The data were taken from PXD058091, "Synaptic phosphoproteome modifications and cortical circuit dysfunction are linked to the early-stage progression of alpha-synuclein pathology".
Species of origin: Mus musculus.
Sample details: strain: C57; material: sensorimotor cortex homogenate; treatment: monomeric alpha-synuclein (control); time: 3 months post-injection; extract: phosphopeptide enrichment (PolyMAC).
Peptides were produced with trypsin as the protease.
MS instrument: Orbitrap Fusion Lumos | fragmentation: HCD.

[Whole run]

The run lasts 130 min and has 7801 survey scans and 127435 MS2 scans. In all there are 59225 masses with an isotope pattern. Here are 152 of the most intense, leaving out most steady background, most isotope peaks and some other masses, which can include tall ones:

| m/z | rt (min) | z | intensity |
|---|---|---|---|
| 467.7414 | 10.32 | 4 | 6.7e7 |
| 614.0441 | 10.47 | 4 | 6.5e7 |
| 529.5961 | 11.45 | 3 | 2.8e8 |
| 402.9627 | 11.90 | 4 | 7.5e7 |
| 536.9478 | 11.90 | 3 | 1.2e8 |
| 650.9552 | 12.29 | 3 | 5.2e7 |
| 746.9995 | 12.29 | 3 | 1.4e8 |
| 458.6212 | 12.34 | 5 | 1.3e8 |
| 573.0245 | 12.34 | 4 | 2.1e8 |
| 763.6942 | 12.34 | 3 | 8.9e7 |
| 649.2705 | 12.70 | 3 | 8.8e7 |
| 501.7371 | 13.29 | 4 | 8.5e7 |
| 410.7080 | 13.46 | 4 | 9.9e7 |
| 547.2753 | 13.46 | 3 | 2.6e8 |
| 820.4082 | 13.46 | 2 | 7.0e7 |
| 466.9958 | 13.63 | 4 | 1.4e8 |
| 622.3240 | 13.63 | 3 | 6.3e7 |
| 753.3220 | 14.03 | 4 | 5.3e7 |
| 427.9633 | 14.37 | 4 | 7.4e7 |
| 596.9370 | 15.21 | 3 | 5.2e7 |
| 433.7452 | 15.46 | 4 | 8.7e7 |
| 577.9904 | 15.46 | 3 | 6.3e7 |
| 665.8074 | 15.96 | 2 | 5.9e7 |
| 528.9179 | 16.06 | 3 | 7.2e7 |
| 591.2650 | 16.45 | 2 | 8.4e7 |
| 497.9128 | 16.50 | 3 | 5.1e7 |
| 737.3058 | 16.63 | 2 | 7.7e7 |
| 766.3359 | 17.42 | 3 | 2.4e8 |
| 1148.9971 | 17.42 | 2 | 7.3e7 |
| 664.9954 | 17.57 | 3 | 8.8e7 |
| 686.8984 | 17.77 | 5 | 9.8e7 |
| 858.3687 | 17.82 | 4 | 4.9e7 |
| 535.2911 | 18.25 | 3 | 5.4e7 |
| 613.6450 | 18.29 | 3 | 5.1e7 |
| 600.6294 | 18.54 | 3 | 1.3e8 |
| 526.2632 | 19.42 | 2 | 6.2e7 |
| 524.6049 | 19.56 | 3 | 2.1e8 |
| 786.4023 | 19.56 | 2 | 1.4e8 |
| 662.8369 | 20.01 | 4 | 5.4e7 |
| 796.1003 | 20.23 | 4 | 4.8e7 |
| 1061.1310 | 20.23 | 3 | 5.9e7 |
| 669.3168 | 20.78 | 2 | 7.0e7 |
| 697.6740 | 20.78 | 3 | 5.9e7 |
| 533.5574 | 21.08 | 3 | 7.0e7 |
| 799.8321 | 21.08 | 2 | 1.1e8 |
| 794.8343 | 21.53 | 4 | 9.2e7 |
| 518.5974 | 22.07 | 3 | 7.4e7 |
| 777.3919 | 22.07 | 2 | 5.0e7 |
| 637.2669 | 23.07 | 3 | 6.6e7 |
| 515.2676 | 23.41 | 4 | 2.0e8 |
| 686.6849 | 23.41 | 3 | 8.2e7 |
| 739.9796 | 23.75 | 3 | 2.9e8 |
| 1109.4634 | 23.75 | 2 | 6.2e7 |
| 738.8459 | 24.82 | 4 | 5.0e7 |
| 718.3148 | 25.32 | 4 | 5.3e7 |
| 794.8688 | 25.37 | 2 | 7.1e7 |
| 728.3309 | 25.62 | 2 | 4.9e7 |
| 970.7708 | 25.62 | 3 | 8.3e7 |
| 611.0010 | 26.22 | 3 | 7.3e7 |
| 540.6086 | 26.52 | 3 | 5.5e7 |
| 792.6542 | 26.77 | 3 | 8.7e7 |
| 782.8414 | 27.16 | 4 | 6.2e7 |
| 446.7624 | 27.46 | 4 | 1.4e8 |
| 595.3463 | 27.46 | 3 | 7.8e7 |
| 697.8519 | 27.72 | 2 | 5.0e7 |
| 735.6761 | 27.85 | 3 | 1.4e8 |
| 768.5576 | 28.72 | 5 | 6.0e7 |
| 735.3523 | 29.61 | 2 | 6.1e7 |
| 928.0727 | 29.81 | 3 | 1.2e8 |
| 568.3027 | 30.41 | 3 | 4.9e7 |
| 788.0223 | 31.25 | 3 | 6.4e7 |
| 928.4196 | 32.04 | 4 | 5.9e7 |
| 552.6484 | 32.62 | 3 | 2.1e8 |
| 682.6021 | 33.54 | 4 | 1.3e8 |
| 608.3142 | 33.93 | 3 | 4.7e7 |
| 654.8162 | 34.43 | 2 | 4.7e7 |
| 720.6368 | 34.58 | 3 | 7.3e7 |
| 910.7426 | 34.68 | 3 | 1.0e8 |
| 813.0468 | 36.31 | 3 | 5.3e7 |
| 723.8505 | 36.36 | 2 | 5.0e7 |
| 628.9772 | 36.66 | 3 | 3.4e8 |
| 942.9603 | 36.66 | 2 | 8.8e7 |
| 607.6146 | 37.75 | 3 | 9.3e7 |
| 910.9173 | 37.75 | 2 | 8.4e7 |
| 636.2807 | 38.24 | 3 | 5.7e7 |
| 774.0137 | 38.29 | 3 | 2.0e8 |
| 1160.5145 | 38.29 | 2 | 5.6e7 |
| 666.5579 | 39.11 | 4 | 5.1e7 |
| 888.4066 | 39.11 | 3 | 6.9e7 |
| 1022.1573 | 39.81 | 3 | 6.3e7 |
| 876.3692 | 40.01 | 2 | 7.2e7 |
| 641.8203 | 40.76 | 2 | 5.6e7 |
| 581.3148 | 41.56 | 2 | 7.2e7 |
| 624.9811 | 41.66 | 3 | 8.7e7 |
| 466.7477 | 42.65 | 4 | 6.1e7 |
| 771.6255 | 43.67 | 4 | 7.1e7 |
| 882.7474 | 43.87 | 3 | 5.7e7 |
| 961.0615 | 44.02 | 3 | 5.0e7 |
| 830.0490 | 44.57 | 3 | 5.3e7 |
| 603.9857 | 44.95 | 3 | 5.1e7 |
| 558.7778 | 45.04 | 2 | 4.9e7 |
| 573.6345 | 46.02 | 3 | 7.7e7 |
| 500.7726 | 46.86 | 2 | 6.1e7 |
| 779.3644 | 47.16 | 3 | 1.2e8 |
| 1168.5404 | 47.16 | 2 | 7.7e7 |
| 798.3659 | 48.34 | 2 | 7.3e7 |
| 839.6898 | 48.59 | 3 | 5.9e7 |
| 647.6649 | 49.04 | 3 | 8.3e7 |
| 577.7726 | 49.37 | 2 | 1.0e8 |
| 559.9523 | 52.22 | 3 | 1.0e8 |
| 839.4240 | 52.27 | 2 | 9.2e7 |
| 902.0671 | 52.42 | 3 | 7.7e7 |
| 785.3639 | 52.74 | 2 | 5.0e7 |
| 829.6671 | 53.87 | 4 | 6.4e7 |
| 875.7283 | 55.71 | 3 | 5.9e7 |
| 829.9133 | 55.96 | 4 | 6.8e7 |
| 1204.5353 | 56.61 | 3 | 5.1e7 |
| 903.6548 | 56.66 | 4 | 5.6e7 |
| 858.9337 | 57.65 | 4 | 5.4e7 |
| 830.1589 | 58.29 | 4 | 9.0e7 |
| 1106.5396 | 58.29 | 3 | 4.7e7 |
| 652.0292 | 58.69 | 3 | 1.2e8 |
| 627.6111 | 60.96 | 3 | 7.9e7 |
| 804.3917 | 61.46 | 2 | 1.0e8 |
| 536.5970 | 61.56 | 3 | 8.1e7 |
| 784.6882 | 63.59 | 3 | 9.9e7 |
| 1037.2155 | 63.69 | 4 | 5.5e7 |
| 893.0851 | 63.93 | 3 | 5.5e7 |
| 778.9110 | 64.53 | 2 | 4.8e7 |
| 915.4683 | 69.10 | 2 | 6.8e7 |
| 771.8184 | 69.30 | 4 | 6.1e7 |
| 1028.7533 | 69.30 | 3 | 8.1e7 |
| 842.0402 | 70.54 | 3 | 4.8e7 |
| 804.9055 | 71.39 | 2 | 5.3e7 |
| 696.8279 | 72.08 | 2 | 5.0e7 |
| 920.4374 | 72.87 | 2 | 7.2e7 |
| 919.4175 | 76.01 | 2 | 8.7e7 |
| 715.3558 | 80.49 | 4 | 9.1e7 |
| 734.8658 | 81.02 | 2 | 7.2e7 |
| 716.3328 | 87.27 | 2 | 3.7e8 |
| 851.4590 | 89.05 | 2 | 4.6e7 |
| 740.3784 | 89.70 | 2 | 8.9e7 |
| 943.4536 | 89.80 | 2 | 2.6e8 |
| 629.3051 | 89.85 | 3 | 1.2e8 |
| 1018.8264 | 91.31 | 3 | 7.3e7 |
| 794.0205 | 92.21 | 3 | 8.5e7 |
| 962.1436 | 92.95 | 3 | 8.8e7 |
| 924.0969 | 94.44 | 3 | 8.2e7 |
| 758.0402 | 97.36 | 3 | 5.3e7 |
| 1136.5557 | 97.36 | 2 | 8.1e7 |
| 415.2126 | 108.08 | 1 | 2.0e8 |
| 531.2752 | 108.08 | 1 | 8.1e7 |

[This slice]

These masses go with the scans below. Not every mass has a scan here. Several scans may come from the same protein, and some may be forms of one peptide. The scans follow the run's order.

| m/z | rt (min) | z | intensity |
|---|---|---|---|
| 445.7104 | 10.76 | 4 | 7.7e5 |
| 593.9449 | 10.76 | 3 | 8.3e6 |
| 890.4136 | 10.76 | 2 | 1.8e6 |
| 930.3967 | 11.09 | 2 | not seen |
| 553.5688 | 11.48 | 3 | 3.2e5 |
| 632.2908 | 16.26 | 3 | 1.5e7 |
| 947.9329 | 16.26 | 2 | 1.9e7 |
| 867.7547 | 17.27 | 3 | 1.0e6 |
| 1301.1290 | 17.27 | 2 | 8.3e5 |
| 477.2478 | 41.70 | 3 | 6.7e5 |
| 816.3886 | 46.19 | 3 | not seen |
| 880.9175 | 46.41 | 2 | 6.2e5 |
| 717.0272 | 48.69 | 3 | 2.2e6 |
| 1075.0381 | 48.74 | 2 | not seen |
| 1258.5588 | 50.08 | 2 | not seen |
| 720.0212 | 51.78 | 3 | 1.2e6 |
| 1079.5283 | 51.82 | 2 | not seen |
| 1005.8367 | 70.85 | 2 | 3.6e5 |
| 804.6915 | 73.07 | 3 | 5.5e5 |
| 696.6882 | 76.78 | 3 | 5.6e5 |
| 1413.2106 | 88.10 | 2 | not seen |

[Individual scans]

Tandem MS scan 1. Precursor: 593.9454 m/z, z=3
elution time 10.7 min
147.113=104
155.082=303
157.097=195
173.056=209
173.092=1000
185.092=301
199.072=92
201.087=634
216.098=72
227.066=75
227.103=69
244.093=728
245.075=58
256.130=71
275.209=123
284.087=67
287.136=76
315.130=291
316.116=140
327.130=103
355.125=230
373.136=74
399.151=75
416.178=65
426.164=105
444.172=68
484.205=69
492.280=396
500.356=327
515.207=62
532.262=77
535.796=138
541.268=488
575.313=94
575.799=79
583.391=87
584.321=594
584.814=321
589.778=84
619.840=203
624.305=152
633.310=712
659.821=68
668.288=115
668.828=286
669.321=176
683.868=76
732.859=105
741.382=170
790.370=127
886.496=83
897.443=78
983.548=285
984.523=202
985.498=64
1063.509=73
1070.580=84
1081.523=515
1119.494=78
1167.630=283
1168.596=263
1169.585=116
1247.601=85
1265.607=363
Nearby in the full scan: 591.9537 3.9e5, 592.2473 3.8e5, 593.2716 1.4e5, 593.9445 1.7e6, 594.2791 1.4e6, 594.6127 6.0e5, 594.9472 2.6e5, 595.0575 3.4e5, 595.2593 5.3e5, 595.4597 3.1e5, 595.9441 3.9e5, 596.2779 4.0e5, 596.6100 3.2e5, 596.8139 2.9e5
Assignments: 147.11: y1, 275.21: y2, 500.36: y4, 897.44: y7, 1081.52: y9, 541.27: y9^2, 1265.61: y11, 633.31: y11^2, 668.83: y12^2, 732.86: y14^2, 790.37: y15^2, 201.09: b2, 316.12: b3, 373.14: b4, 444.17: b5, 515.21: b6, 583.39: y5-98, 886.50: y8-98, 983.55: y9-98, 1063.51: y9-18, 492.28: y9-98^2, 532.26: y9-18^2, 1070.58: y10-98, 535.80: y10-98^2, 1167.63: y11-98, 1247.60: y11-18, 584.32: y11-98^2, 624.31: y11-18^2, 619.84: y12-98^2, 659.82: y12-18^2, 683.87: y14-98^2, 741.38: y15-98^2, 355.13: b4-18, 426.16: b5-18, 173.09: a2, 416.18: a5, 157.10: int(PS-28), 173.06: int(DG), 185.09: int(PS), 227.07: int(ED-18), 244.09: int(DGA), 245.08: int(ED), 256.13: int(APS), 315.13: int(DGAA)
Proposed peptide: AEDGAAPSPSSET(+79.97)PKKK - fairly high

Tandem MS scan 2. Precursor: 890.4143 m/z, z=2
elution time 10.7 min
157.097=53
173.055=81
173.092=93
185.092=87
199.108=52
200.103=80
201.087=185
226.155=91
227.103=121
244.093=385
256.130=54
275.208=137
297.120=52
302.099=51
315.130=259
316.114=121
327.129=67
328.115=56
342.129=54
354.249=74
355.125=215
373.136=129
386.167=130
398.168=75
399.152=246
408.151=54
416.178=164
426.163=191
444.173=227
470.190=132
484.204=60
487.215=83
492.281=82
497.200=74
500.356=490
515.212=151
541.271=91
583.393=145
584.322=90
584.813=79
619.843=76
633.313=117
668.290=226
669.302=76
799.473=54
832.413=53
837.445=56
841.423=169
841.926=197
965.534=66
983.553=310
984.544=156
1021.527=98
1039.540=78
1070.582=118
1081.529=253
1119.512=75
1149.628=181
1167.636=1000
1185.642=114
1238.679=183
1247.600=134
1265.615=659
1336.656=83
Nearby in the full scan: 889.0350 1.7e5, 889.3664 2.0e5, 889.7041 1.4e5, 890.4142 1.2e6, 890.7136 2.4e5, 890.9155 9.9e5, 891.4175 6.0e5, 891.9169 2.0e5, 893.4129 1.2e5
The same neutral mass as scan 1, at another charge and at about the same time. Shared peaks include that scan's b5, b6, y2, y4, y9, y9^2, y11 and y11^2.
Assignments: 275.21: y2, 500.36: y4, 1081.53: y9, 541.27: y9^2, 1265.62: y11, 633.31: y11^2, 1336.66: y12, 201.09: b2, 316.11: b3, 373.14: b4, 444.17: b5, 515.21: b6, 583.39: y5-98, 799.47: y7-98, 983.55: y9-98, 492.28: y9-98^2, 1070.58: y10-98, 1167.64: y11-98, 1247.60: y11-18, 584.32: y11-98^2, 1238.68: y12-98, 619.84: y12-98^2, 355.13: b4-18, 426.16: b5-18, 497.20: b6-18, 173.09: a2, 416.18: a5, 487.22: a6, 841.42: precursor-98^2, 157.10: int(PS-28), 173.06: int(DG), 185.09: int(PS), 200.10: int(GAA), 226.16: int(PK), 244.09: int(DGA), 256.13: int(APS), 302.10: int(EDG), 315.13: int(DGAA), 354.25: int(PKK), 841.93: precursor-98^2 13C
Proposed peptide: AEDGAAPSPSSET(+79.97)PKKK - fairly high

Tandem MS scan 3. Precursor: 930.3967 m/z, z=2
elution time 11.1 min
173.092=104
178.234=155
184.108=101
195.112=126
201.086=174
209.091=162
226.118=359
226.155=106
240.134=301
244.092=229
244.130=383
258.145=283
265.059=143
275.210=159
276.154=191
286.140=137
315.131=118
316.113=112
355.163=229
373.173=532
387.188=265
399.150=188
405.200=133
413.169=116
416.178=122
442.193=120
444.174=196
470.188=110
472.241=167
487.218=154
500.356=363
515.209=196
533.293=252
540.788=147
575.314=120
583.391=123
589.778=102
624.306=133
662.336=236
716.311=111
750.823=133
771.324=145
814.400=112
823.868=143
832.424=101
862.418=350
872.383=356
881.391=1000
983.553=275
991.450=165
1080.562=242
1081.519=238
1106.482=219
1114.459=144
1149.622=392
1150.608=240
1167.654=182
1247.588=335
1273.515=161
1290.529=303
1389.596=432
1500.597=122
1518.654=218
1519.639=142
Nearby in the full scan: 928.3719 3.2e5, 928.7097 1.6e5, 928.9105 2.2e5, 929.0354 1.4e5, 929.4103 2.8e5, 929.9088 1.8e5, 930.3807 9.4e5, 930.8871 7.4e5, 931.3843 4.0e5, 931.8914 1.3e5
Relative to scan 1, the neutral mass is about 79.96 Da heavier. Recurring here: that scan's b2, b3, b5, b6, y2, y4 and y9.
Assignments: 275.21: y2, 500.36: y4, 1081.52: y9, 201.09: b2, 316.11: b3, 444.17: b5, 515.21: b6, 583.39: y5-98, 983.55: y9-98, 1247.59: y11-98, 624.31: y11-98^2, 173.09: a2, 416.18: a5, 881.39: precursor-98^2, 240.13: int(AAP), 244.09: int(DGA), 315.13: int(DGAA)
Proposed peptide: AEDGAAPS(+79.97)PSSET(+79.97)PKKK - fairly high

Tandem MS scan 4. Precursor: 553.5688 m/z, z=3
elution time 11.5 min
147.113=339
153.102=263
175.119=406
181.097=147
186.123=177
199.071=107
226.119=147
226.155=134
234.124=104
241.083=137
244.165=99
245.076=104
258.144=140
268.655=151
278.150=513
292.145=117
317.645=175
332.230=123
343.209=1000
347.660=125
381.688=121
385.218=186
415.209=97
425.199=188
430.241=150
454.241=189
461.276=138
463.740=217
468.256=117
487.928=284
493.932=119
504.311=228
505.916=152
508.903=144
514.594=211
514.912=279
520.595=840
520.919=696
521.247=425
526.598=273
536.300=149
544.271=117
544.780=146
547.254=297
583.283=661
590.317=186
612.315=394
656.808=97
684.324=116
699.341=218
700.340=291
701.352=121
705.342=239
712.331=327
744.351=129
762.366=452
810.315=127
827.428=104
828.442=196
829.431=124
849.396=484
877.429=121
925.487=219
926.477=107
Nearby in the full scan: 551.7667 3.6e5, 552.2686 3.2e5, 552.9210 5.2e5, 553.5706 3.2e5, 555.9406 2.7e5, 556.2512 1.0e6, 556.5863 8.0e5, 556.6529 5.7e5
Assignments: 147.11: y1, 332.23: y3, 461.28: y4, 590.32: y5, 705.34: y6, 762.37: y7, 381.69: y7^2, 849.40: y8, 425.20: y8^2, 385.22: b3, 810.32: b6, 744.35: y7-18, 454.24: b4-98, 583.28: b5-98, 292.15: b5-98^2, 712.33: b6-98, 520.92: precursor-98^3
Proposed peptide: RVES(+79.97)EESGDEEGKK - high

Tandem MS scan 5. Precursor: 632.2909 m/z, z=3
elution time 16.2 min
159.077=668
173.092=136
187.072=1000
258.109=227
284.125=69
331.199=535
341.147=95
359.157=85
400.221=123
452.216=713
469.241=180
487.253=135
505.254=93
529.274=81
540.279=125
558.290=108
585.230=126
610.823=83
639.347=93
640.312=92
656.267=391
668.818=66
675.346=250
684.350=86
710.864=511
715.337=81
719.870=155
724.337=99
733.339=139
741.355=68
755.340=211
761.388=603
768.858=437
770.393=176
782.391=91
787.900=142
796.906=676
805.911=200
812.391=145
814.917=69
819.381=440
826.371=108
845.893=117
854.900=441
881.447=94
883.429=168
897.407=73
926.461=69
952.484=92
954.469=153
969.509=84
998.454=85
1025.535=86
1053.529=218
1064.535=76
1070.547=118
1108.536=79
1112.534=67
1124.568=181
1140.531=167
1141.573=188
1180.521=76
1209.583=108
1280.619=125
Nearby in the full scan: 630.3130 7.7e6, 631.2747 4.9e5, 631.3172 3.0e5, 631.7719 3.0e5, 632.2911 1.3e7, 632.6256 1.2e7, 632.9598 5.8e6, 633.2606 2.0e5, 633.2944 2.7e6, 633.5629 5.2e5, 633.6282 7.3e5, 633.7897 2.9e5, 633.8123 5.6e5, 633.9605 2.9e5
Assignments: 331.20: y3, 585.23: y5, 656.27: y6, 755.34: y7, 826.37: y8, 897.41: y9, 1180.52: y12, 668.82: y13^2, 733.34: y14^2, 768.86: y15^2, 819.38: y16^2, 854.90: y17^2, 187.07: b2, 258.11: b3, 359.16: b4, 715.34: b7, 812.39: b8, 998.45: b10, 1140.53: b12, 400.22: y4-98, 487.25: y5-98, 558.29: y6-98, 684.35: y14-98^2, 724.34: y14-18^2, 719.87: y15-98^2, 770.39: y16-98^2, 805.91: y17-98^2, 845.89: y17-18^2, 341.15: b4-18, 159.08: a2, 1112.53: a12, 173.09: int(AT), 284.13: int(PGE)
Proposed peptide: GEATAERPGEAAVASS(+79.97)PSK - fairly high; GEATAERPGEAAVASSPS(+79.97)K - very low

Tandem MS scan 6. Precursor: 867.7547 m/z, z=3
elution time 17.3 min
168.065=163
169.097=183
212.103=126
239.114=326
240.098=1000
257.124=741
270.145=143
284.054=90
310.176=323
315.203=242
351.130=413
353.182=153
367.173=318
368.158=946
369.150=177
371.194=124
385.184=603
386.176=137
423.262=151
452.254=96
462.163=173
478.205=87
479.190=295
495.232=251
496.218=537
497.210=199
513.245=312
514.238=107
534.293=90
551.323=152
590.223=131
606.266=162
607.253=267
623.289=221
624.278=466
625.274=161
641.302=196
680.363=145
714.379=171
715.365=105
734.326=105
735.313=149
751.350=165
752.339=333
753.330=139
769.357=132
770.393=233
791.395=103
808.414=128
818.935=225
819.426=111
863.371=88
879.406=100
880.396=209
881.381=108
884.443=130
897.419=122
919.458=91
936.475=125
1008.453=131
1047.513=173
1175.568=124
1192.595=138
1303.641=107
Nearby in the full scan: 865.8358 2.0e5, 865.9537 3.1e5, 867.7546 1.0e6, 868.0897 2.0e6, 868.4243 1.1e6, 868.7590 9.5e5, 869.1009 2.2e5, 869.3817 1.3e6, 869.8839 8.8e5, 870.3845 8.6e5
Assignments: 310.18: y2, 423.26: y3, 551.32: y4, 680.36: y5, 808.41: y6, 936.48: y7, 1192.60: y9, 257.12: b2, 385.18: b3, 513.25: b4, 641.30: b5, 769.36: b6, 897.42: b7, 534.29: y4-17, 791.40: y6-17, 919.46: y7-17, 1047.51: y8-17, 1175.57: y9-17, 1303.64: y10-17, 239.11: b2-18, 240.10: b2-17, 367.17: b3-18, 368.16: b3-17, 495.23: b4-18, 496.22: b4-17, 623.29: b5-18, 624.28: b5-17, 751.35: b6-18, 752.34: b6-17, 879.41: b7-18, 880.40: b7-17, 1008.45: b8-17, 353.18: int(EQL-18), 371.19: int(EQL)
Proposed peptide: QQQQQQQQQQQQQQQEQLYK - high

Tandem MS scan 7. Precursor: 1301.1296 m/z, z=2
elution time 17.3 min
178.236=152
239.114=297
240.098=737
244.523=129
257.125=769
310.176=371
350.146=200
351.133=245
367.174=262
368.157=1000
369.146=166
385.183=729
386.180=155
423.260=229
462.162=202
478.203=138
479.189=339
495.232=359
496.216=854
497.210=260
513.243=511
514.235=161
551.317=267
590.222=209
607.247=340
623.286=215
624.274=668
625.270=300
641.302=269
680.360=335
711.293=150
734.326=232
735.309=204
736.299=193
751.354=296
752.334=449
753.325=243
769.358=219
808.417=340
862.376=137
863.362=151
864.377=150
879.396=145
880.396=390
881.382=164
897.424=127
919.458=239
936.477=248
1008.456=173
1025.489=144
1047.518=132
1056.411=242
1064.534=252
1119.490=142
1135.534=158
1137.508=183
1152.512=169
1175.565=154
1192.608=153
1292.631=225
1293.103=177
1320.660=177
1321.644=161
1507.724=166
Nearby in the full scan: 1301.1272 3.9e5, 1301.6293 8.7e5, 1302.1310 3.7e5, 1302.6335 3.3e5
The same neutral mass as scan 6, in a different charge state and at about the same time. The peaks in common include scan 6's b7, y2, y3, y4, y5, y6, y7 and y9.
Assignments: 310.18: y2, 423.26: y3, 551.32: y4, 680.36: y5, 808.42: y6, 936.48: y7, 1064.53: y8, 1192.61: y9, 1320.66: y10, 257.13: b2, 385.18: b3, 513.24: b4, 641.30: b5, 769.36: b6, 897.42: b7, 1025.49: b8, 919.46: y7-17, 1047.52: y8-17, 1175.57: y9-17, 239.11: b2-18, 240.10: b2-17, 367.17: b3-18, 368.16: b3-17, 495.23: b4-18, 496.22: b4-17, 623.29: b5-18, 624.27: b5-17, 751.35: b6-18, 752.33: b6-17, 879.40: b7-18, 880.40: b7-17, 1008.46: b8-17, 1135.53: b9-18, 1292.63: precursor-17^2
Proposed peptide: QQQQQQQQQQQQQQQEQLYK - high

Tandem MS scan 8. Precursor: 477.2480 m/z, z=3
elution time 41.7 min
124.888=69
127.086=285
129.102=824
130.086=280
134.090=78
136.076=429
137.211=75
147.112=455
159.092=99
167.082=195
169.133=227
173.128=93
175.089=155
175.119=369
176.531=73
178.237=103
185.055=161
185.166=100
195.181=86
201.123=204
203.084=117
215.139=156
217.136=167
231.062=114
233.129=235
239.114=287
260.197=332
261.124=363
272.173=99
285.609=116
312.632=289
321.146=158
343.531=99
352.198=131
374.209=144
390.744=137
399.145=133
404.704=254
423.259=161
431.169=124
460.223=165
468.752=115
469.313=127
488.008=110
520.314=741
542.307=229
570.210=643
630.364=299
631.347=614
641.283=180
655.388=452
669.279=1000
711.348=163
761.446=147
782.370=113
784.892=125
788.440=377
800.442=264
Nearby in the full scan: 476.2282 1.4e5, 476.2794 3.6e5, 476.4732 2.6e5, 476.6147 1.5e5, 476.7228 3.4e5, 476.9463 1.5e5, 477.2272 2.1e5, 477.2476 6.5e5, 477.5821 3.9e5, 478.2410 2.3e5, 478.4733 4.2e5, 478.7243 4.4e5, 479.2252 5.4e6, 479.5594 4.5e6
Assignments: 147.11: y1, 260.20: y2, 423.26: y3, 520.31: y4, 239.11: b2, 399.15: b3, 570.21: b5, 285.61: b5^2, 669.28: b6, 782.37: b7, 129.10: y1-18, 130.09: y1-17, 631.35: y5-17, 641.28: a6, 374.21: int(PYL), 431.17: int(C(+57.02)GNV), 136.08: immonium Y
Proposed peptide: THC(+57.02)GNVLQPYLK - high

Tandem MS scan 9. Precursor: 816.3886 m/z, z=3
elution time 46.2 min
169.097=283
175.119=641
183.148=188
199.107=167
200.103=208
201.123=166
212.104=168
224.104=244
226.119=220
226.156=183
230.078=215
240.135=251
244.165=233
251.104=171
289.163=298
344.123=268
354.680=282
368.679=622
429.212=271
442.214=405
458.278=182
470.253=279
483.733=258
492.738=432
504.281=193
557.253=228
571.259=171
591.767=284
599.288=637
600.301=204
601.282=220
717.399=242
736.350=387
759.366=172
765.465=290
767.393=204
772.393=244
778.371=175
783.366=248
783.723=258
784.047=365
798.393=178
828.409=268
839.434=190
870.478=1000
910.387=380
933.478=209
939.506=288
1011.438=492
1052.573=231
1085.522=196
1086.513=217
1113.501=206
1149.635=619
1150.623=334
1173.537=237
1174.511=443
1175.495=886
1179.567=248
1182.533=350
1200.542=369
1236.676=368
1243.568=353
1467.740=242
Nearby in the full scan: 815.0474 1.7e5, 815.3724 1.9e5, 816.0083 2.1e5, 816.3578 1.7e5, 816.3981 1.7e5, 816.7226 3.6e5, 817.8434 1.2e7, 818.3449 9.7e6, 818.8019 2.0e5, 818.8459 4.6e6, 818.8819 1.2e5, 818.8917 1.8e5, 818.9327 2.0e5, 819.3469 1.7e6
Assignments: 175.12: y1, 870.48: y8, 599.29: b6, 736.35: b7, 368.68: b7^2, 442.21: b8^2, 492.74: b9^2, 1113.50: b10, 557.25: b10^2, 1200.54: b11, 939.51: y9-98, 470.25: y9-98^2, 1052.57: y10-98, 1149.64: y11-98, 1236.68: y12-98, 483.73: b9-18^2, 1182.53: b11-18, 591.77: b11-18^2, 783.72: precursor-98^3, 200.10: int(AQ)
Proposed peptide: RGAQADHFTESPLS(+79.97)PGSQVQVR - high

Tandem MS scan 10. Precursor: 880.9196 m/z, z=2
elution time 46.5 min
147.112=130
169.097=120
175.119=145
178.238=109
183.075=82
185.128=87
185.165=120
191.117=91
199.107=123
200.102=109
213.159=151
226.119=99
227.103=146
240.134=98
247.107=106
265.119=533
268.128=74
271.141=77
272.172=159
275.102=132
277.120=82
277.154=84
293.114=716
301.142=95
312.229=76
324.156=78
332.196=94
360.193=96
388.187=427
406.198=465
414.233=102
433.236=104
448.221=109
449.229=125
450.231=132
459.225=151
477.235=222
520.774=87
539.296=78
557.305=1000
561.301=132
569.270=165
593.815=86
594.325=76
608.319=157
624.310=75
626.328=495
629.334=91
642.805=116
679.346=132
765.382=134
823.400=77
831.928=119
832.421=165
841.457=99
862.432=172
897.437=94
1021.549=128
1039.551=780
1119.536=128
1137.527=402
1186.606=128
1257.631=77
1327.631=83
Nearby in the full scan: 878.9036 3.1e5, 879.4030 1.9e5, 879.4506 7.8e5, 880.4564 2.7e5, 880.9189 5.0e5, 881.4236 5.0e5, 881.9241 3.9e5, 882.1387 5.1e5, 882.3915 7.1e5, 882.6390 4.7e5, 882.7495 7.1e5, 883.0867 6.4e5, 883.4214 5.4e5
Assignments: 147.11: y1, 332.20: y3, 557.31: y6, 1137.53: y11, 569.27: y11^2, 642.81: y12^2, 293.11: b2, 406.20: b3, 477.24: b4, 624.31: b5, 626.33: y7-98, 841.46: y9-98, 1039.55: y11-98, 593.82: y12-98^2, 629.33: y13-98^2, 275.10: b2-18, 388.19: b3-18, 459.23: b4-18, 265.12: a2, 831.93: precursor-98^2, 185.13: int(LA), 199.11: int(PT), 226.12: int(PGA), 277.15: int(YL), 414.23: int(PTSK)
Proposed peptide: EYLAFPTSKS(+79.97)PGAGQK - high

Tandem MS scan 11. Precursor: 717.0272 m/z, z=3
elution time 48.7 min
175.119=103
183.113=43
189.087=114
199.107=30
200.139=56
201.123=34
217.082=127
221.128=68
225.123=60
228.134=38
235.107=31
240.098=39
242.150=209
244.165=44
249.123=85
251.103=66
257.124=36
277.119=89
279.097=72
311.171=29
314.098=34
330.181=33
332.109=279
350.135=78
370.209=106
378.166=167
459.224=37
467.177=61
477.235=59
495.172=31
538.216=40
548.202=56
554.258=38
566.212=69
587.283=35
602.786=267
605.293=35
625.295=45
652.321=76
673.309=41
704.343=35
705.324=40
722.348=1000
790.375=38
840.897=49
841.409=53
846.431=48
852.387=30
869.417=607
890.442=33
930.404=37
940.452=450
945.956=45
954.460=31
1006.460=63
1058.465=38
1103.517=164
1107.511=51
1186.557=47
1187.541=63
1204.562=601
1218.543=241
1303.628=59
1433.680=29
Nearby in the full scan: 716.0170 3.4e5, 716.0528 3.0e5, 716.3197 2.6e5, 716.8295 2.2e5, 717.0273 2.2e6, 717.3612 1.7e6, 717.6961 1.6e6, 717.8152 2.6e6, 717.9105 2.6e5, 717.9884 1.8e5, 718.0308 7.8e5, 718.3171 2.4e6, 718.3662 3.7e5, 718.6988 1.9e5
Assignments: 1006.46: y8, 1107.51: y9, 554.26: y9^2, 1204.56: y10, 602.79: y10^2, 652.32: y11^2, 790.38: y13^2, 840.90: y14^2, 954.46: y16^2, 242.15: b2, 370.21: b3, 846.43: b7, 1303.63: b11, 1186.56: y10-18, 1187.54: y10-17, 945.96: y16-17^2, 225.12: b2-17, 378.17: int(TFE), 477.24: int(VTFE)
Proposed peptide: LQQVTFEVPTC(+57.02)EGKEQQK - high

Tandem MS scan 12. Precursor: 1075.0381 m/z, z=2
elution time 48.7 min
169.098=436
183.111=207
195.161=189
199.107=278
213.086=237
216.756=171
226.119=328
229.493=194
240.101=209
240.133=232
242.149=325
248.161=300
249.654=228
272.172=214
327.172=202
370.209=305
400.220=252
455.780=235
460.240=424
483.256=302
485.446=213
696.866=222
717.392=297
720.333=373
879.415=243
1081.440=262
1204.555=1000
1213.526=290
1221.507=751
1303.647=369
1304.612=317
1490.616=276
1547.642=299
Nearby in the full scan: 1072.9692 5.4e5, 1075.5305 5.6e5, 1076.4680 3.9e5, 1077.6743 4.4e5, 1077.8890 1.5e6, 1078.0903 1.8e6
Same neutral mass as scan 11, in a different charge state and at about the same time. The peaks in common include scan 11's b2, b3, b11 and y10.
Assignments: 1204.56: y10, 242.15: b2, 370.21: b3, 717.39: b6, 1303.65: b11
Proposed peptide: LQQVTFEVPTC(+57.02)EGKEQQK - fairly high

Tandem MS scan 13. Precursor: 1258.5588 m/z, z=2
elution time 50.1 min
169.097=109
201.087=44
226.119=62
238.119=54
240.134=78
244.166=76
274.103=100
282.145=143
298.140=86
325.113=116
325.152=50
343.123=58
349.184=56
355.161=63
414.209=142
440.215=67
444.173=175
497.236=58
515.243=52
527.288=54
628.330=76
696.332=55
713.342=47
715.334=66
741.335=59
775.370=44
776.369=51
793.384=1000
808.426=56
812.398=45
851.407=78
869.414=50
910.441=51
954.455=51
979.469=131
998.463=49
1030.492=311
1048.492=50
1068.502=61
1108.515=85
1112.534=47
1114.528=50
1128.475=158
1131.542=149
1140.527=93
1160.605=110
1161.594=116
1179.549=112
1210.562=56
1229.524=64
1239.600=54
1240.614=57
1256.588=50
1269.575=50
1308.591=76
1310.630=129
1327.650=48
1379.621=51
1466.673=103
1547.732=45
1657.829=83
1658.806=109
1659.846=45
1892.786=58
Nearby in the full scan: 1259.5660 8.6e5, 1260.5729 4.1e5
Assignments: 244.17: y2, 851.41: y9, 979.47: y11, 1108.52: y12, 1179.55: y13, 1308.59: y14, 1379.62: y15, 201.09: b2
Proposed peptide: AEAEPAEPSSPAAEAEGASASSTSSPK - fairly high

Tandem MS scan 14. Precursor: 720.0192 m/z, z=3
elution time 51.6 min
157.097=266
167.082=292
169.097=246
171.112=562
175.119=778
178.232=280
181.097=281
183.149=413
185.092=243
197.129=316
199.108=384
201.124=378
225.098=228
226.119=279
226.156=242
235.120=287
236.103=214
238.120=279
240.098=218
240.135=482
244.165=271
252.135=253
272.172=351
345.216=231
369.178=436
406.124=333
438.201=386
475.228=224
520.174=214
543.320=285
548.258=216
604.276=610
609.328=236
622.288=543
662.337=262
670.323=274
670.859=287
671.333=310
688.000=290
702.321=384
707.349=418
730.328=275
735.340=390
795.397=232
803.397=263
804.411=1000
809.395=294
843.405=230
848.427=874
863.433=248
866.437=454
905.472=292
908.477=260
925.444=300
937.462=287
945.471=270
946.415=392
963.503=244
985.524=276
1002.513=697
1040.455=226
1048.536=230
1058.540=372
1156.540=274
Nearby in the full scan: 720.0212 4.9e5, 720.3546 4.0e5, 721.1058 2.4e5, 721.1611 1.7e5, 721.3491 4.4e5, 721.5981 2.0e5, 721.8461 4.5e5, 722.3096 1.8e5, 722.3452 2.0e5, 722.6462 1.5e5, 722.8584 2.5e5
Assignments: 345.22: y3, 707.35: y7, 804.41: y8, 905.47: y9, 1002.51: y10, 946.42: b8, 1156.54: b10, 735.34: b7-98, 848.43: b8-98, 945.47: b9-98
Proposed peptide: ALEQS(+79.97)HSLPLPTPSSTSPTK - low; ALEQSHS(+79.97)LPLPTPSSTSPTK - low

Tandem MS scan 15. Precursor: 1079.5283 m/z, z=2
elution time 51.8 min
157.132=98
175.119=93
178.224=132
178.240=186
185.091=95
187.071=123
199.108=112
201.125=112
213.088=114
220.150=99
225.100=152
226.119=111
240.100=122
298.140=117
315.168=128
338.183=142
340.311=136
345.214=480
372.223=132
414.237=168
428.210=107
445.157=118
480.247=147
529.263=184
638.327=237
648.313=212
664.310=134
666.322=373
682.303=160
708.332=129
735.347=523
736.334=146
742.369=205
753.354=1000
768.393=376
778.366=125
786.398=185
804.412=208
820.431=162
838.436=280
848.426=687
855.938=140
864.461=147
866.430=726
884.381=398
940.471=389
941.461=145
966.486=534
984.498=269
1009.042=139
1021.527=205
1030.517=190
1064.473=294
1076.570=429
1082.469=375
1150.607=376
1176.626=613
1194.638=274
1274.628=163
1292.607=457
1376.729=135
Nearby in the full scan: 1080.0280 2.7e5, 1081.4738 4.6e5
Assignments: 345.21: y3, 884.38: y8, 1082.47: y10, 1292.61: y12, 529.26: b5, 666.32: b6, 753.35: b7, 866.43: b8, 1076.57: b10, 414.24: y4-98, 786.40: y8-98, 984.50: y10-98, 1064.47: y10-18, 1194.64: y12-98, 1274.63: y12-18, 648.31: b6-18, 735.35: b7-18, 736.33: b7-17, 848.43: b8-18, 157.13: a2, 638.33: a6, 1030.52: precursor-98^2, 185.09: int(PS), 199.11: int(PT), 201.13: int(SL), 225.10: int(SH), 338.18: int(HSL)
Proposed peptide: ALEQSHSLPLPTPSSTS(+79.97)PTK - medium; ALEQSHSLPLPTPSS(+79.97)TSPTK - very low

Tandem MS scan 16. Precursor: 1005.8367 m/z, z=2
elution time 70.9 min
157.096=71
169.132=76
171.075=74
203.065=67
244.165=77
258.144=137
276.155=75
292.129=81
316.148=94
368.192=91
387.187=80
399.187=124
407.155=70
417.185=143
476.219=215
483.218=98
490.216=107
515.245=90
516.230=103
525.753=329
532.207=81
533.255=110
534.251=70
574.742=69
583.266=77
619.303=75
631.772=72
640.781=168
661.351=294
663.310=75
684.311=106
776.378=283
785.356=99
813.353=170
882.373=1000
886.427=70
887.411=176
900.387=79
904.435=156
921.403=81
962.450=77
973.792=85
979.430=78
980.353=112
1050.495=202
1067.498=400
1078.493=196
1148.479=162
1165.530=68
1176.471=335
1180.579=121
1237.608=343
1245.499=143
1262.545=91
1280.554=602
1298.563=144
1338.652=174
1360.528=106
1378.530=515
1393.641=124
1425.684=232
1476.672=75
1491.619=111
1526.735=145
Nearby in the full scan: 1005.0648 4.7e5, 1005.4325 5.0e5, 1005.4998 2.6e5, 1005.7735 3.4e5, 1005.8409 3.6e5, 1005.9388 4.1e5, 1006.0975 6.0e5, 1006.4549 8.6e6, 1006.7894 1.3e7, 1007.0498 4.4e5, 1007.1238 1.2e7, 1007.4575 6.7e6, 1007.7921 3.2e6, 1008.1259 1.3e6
Assignments: none
Proposed peptide: no reliable match

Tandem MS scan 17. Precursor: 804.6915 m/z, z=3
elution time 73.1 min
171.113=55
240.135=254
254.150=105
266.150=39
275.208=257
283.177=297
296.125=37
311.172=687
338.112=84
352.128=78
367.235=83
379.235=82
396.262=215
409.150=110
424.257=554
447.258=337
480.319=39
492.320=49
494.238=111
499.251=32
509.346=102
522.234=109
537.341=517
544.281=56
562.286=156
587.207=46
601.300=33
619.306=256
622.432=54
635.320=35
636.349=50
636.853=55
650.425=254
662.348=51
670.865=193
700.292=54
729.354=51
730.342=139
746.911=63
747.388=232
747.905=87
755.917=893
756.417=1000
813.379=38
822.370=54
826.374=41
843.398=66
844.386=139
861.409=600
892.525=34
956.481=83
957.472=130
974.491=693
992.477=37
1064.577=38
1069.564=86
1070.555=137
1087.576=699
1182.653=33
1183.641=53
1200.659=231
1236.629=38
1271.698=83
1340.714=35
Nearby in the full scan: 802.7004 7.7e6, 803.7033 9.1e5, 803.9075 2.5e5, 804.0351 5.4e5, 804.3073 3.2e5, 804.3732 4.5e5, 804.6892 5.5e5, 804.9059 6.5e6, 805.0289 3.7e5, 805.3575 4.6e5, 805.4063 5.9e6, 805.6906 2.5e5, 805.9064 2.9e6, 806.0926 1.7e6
Assignments: 662.35: y6, 822.37: y7, 992.48: y9
Proposed peptide: APVSVAC(+57.02)GGES(+79.97)PLDGIC(+57.02)LSEADK - very low; APVS(+79.97)VAC(+57.02)GGESPLDGIC(+57.02)LSEADK - very low

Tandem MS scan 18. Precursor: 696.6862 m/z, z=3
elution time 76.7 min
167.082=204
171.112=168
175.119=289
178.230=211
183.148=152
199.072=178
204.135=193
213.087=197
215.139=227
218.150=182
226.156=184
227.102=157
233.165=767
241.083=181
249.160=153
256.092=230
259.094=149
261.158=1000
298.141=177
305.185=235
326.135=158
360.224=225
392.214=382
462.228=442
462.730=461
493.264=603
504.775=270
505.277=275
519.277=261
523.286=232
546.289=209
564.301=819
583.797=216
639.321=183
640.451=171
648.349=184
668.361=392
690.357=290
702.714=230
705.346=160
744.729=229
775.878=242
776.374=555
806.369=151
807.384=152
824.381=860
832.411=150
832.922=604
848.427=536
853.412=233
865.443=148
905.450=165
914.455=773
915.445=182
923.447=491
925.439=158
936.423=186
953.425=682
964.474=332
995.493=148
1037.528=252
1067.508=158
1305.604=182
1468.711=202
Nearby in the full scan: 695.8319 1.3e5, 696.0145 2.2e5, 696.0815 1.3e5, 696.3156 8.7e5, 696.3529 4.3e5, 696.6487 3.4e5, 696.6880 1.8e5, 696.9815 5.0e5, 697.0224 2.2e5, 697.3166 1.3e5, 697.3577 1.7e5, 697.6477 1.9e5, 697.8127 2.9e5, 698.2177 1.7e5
Assignments: 204.14: y2, 360.22: y4, 523.29: y5, 690.36: y12^2, 776.37: y14^2, 832.92: y15^2, 261.16: b2, 824.38: b7, 914.46: b15^2, 806.37: b7-18, 905.45: b15-18^2, 233.17: a2
Proposed peptide: FLYLGDDRN(+0.98)IEEVYVGGK - fairly high

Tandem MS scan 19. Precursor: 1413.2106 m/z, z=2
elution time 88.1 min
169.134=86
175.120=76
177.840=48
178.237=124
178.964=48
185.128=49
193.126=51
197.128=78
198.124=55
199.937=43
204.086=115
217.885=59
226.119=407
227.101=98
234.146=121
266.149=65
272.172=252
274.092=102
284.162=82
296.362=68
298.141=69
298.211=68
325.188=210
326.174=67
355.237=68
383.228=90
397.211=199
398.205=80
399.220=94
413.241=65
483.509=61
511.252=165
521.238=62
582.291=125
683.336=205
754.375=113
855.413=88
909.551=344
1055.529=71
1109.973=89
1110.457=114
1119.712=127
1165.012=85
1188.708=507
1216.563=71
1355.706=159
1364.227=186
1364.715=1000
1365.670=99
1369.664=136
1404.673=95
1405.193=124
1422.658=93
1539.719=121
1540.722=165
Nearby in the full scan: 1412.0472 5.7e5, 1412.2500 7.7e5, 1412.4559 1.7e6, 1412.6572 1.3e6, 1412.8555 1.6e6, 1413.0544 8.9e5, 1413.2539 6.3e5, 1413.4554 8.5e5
Assignments: 234.15: y2, 397.21: y3, 511.25: y4, 582.29: y5, 683.34: y6, 754.38: y7, 855.41: y8, 1055.53: y10, 1539.72: y15, 185.13: b2, 298.21: b3, 413.24: b4, 909.55: b8, 1188.71: b11-98, 1364.23: precursor-98^2, 1404.67: precursor-17^2, 1540.72: y15 13C
Proposed peptide: ALLDVLQRPLS(+79.97)PGNSESLTATANYSK - high

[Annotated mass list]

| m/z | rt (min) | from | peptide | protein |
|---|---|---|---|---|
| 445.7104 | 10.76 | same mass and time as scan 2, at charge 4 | AEDGAAPSPSSET(+79.97)PKKK | Marcks |
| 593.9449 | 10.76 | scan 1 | AEDGAAPSPSSET(+79.97)PKKK | Marcks |
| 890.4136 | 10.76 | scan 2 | AEDGAAPSPSSET(+79.97)PKKK | Marcks |
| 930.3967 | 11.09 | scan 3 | AEDGAAPS(+79.97)PSSET(+79.97)PKKK | Marcks |
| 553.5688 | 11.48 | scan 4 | RVES(+79.97)EESGDEEGKK | Ppp1r7 |
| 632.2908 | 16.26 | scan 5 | GEATAERPGEAAVASS(+79.97)PSK (site uncertain) | Marcks |
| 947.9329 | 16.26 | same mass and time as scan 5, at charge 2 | GEATAERPGEAAVASS(+79.97)PSK (site uncertain) | Marcks |
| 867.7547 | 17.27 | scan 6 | QQQQQQQQQQQQQQQEQLYK | Prrc2b |
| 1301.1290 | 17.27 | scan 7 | QQQQQQQQQQQQQQQEQLYK | Prrc2b |
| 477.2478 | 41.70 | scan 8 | THC(+57.02)GNVLQPYLK | Phyhip |
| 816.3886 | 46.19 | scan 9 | RGAQADHFTESPLS(+79.97)PGSQVQVR | Aarsd1 |
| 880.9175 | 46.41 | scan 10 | EYLAFPTSKS(+79.97)PGAGQK | Smpd3 |
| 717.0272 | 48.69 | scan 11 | LQQVTFEVPTC(+57.02)EGKEQQK | Synpr |
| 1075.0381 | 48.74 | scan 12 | LQQVTFEVPTC(+57.02)EGKEQQK | Synpr |
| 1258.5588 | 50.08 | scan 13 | AEAEPAEPSSPAAEAEGASASSTSSPK | Marcks |
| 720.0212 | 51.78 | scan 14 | ALEQS(+79.97)HSLPLPTPSSTSPTK (site uncertain) | Mcf2l |
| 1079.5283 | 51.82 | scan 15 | ALEQSHSLPLPTPSSTS(+79.97)PTK (site uncertain) | Mcf2l |
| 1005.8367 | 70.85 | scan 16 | unlabelled | - |
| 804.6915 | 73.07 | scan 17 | APVSVAC(+57.02)GGES(+79.97)PLDGIC(+57.02)LSEADK (only a guess) | Tacc1, if the peptide is right |
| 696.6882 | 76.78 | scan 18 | FLYLGDDRN(+0.98)IEEVYVGGK | Gda |
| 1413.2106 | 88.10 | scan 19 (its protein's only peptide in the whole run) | ALLDVLQRPLS(+79.97)PGNSESLTATANYSK | Kalrn (rests on one peptide) |

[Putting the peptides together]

- Scans 1, 2, 3, 5 and 13: 3 peptides of Myristoylated alanine-rich C-kinase substrate (Marcks, P26645). These scans cover residues 12-30 and 104-147 of its 309 residues.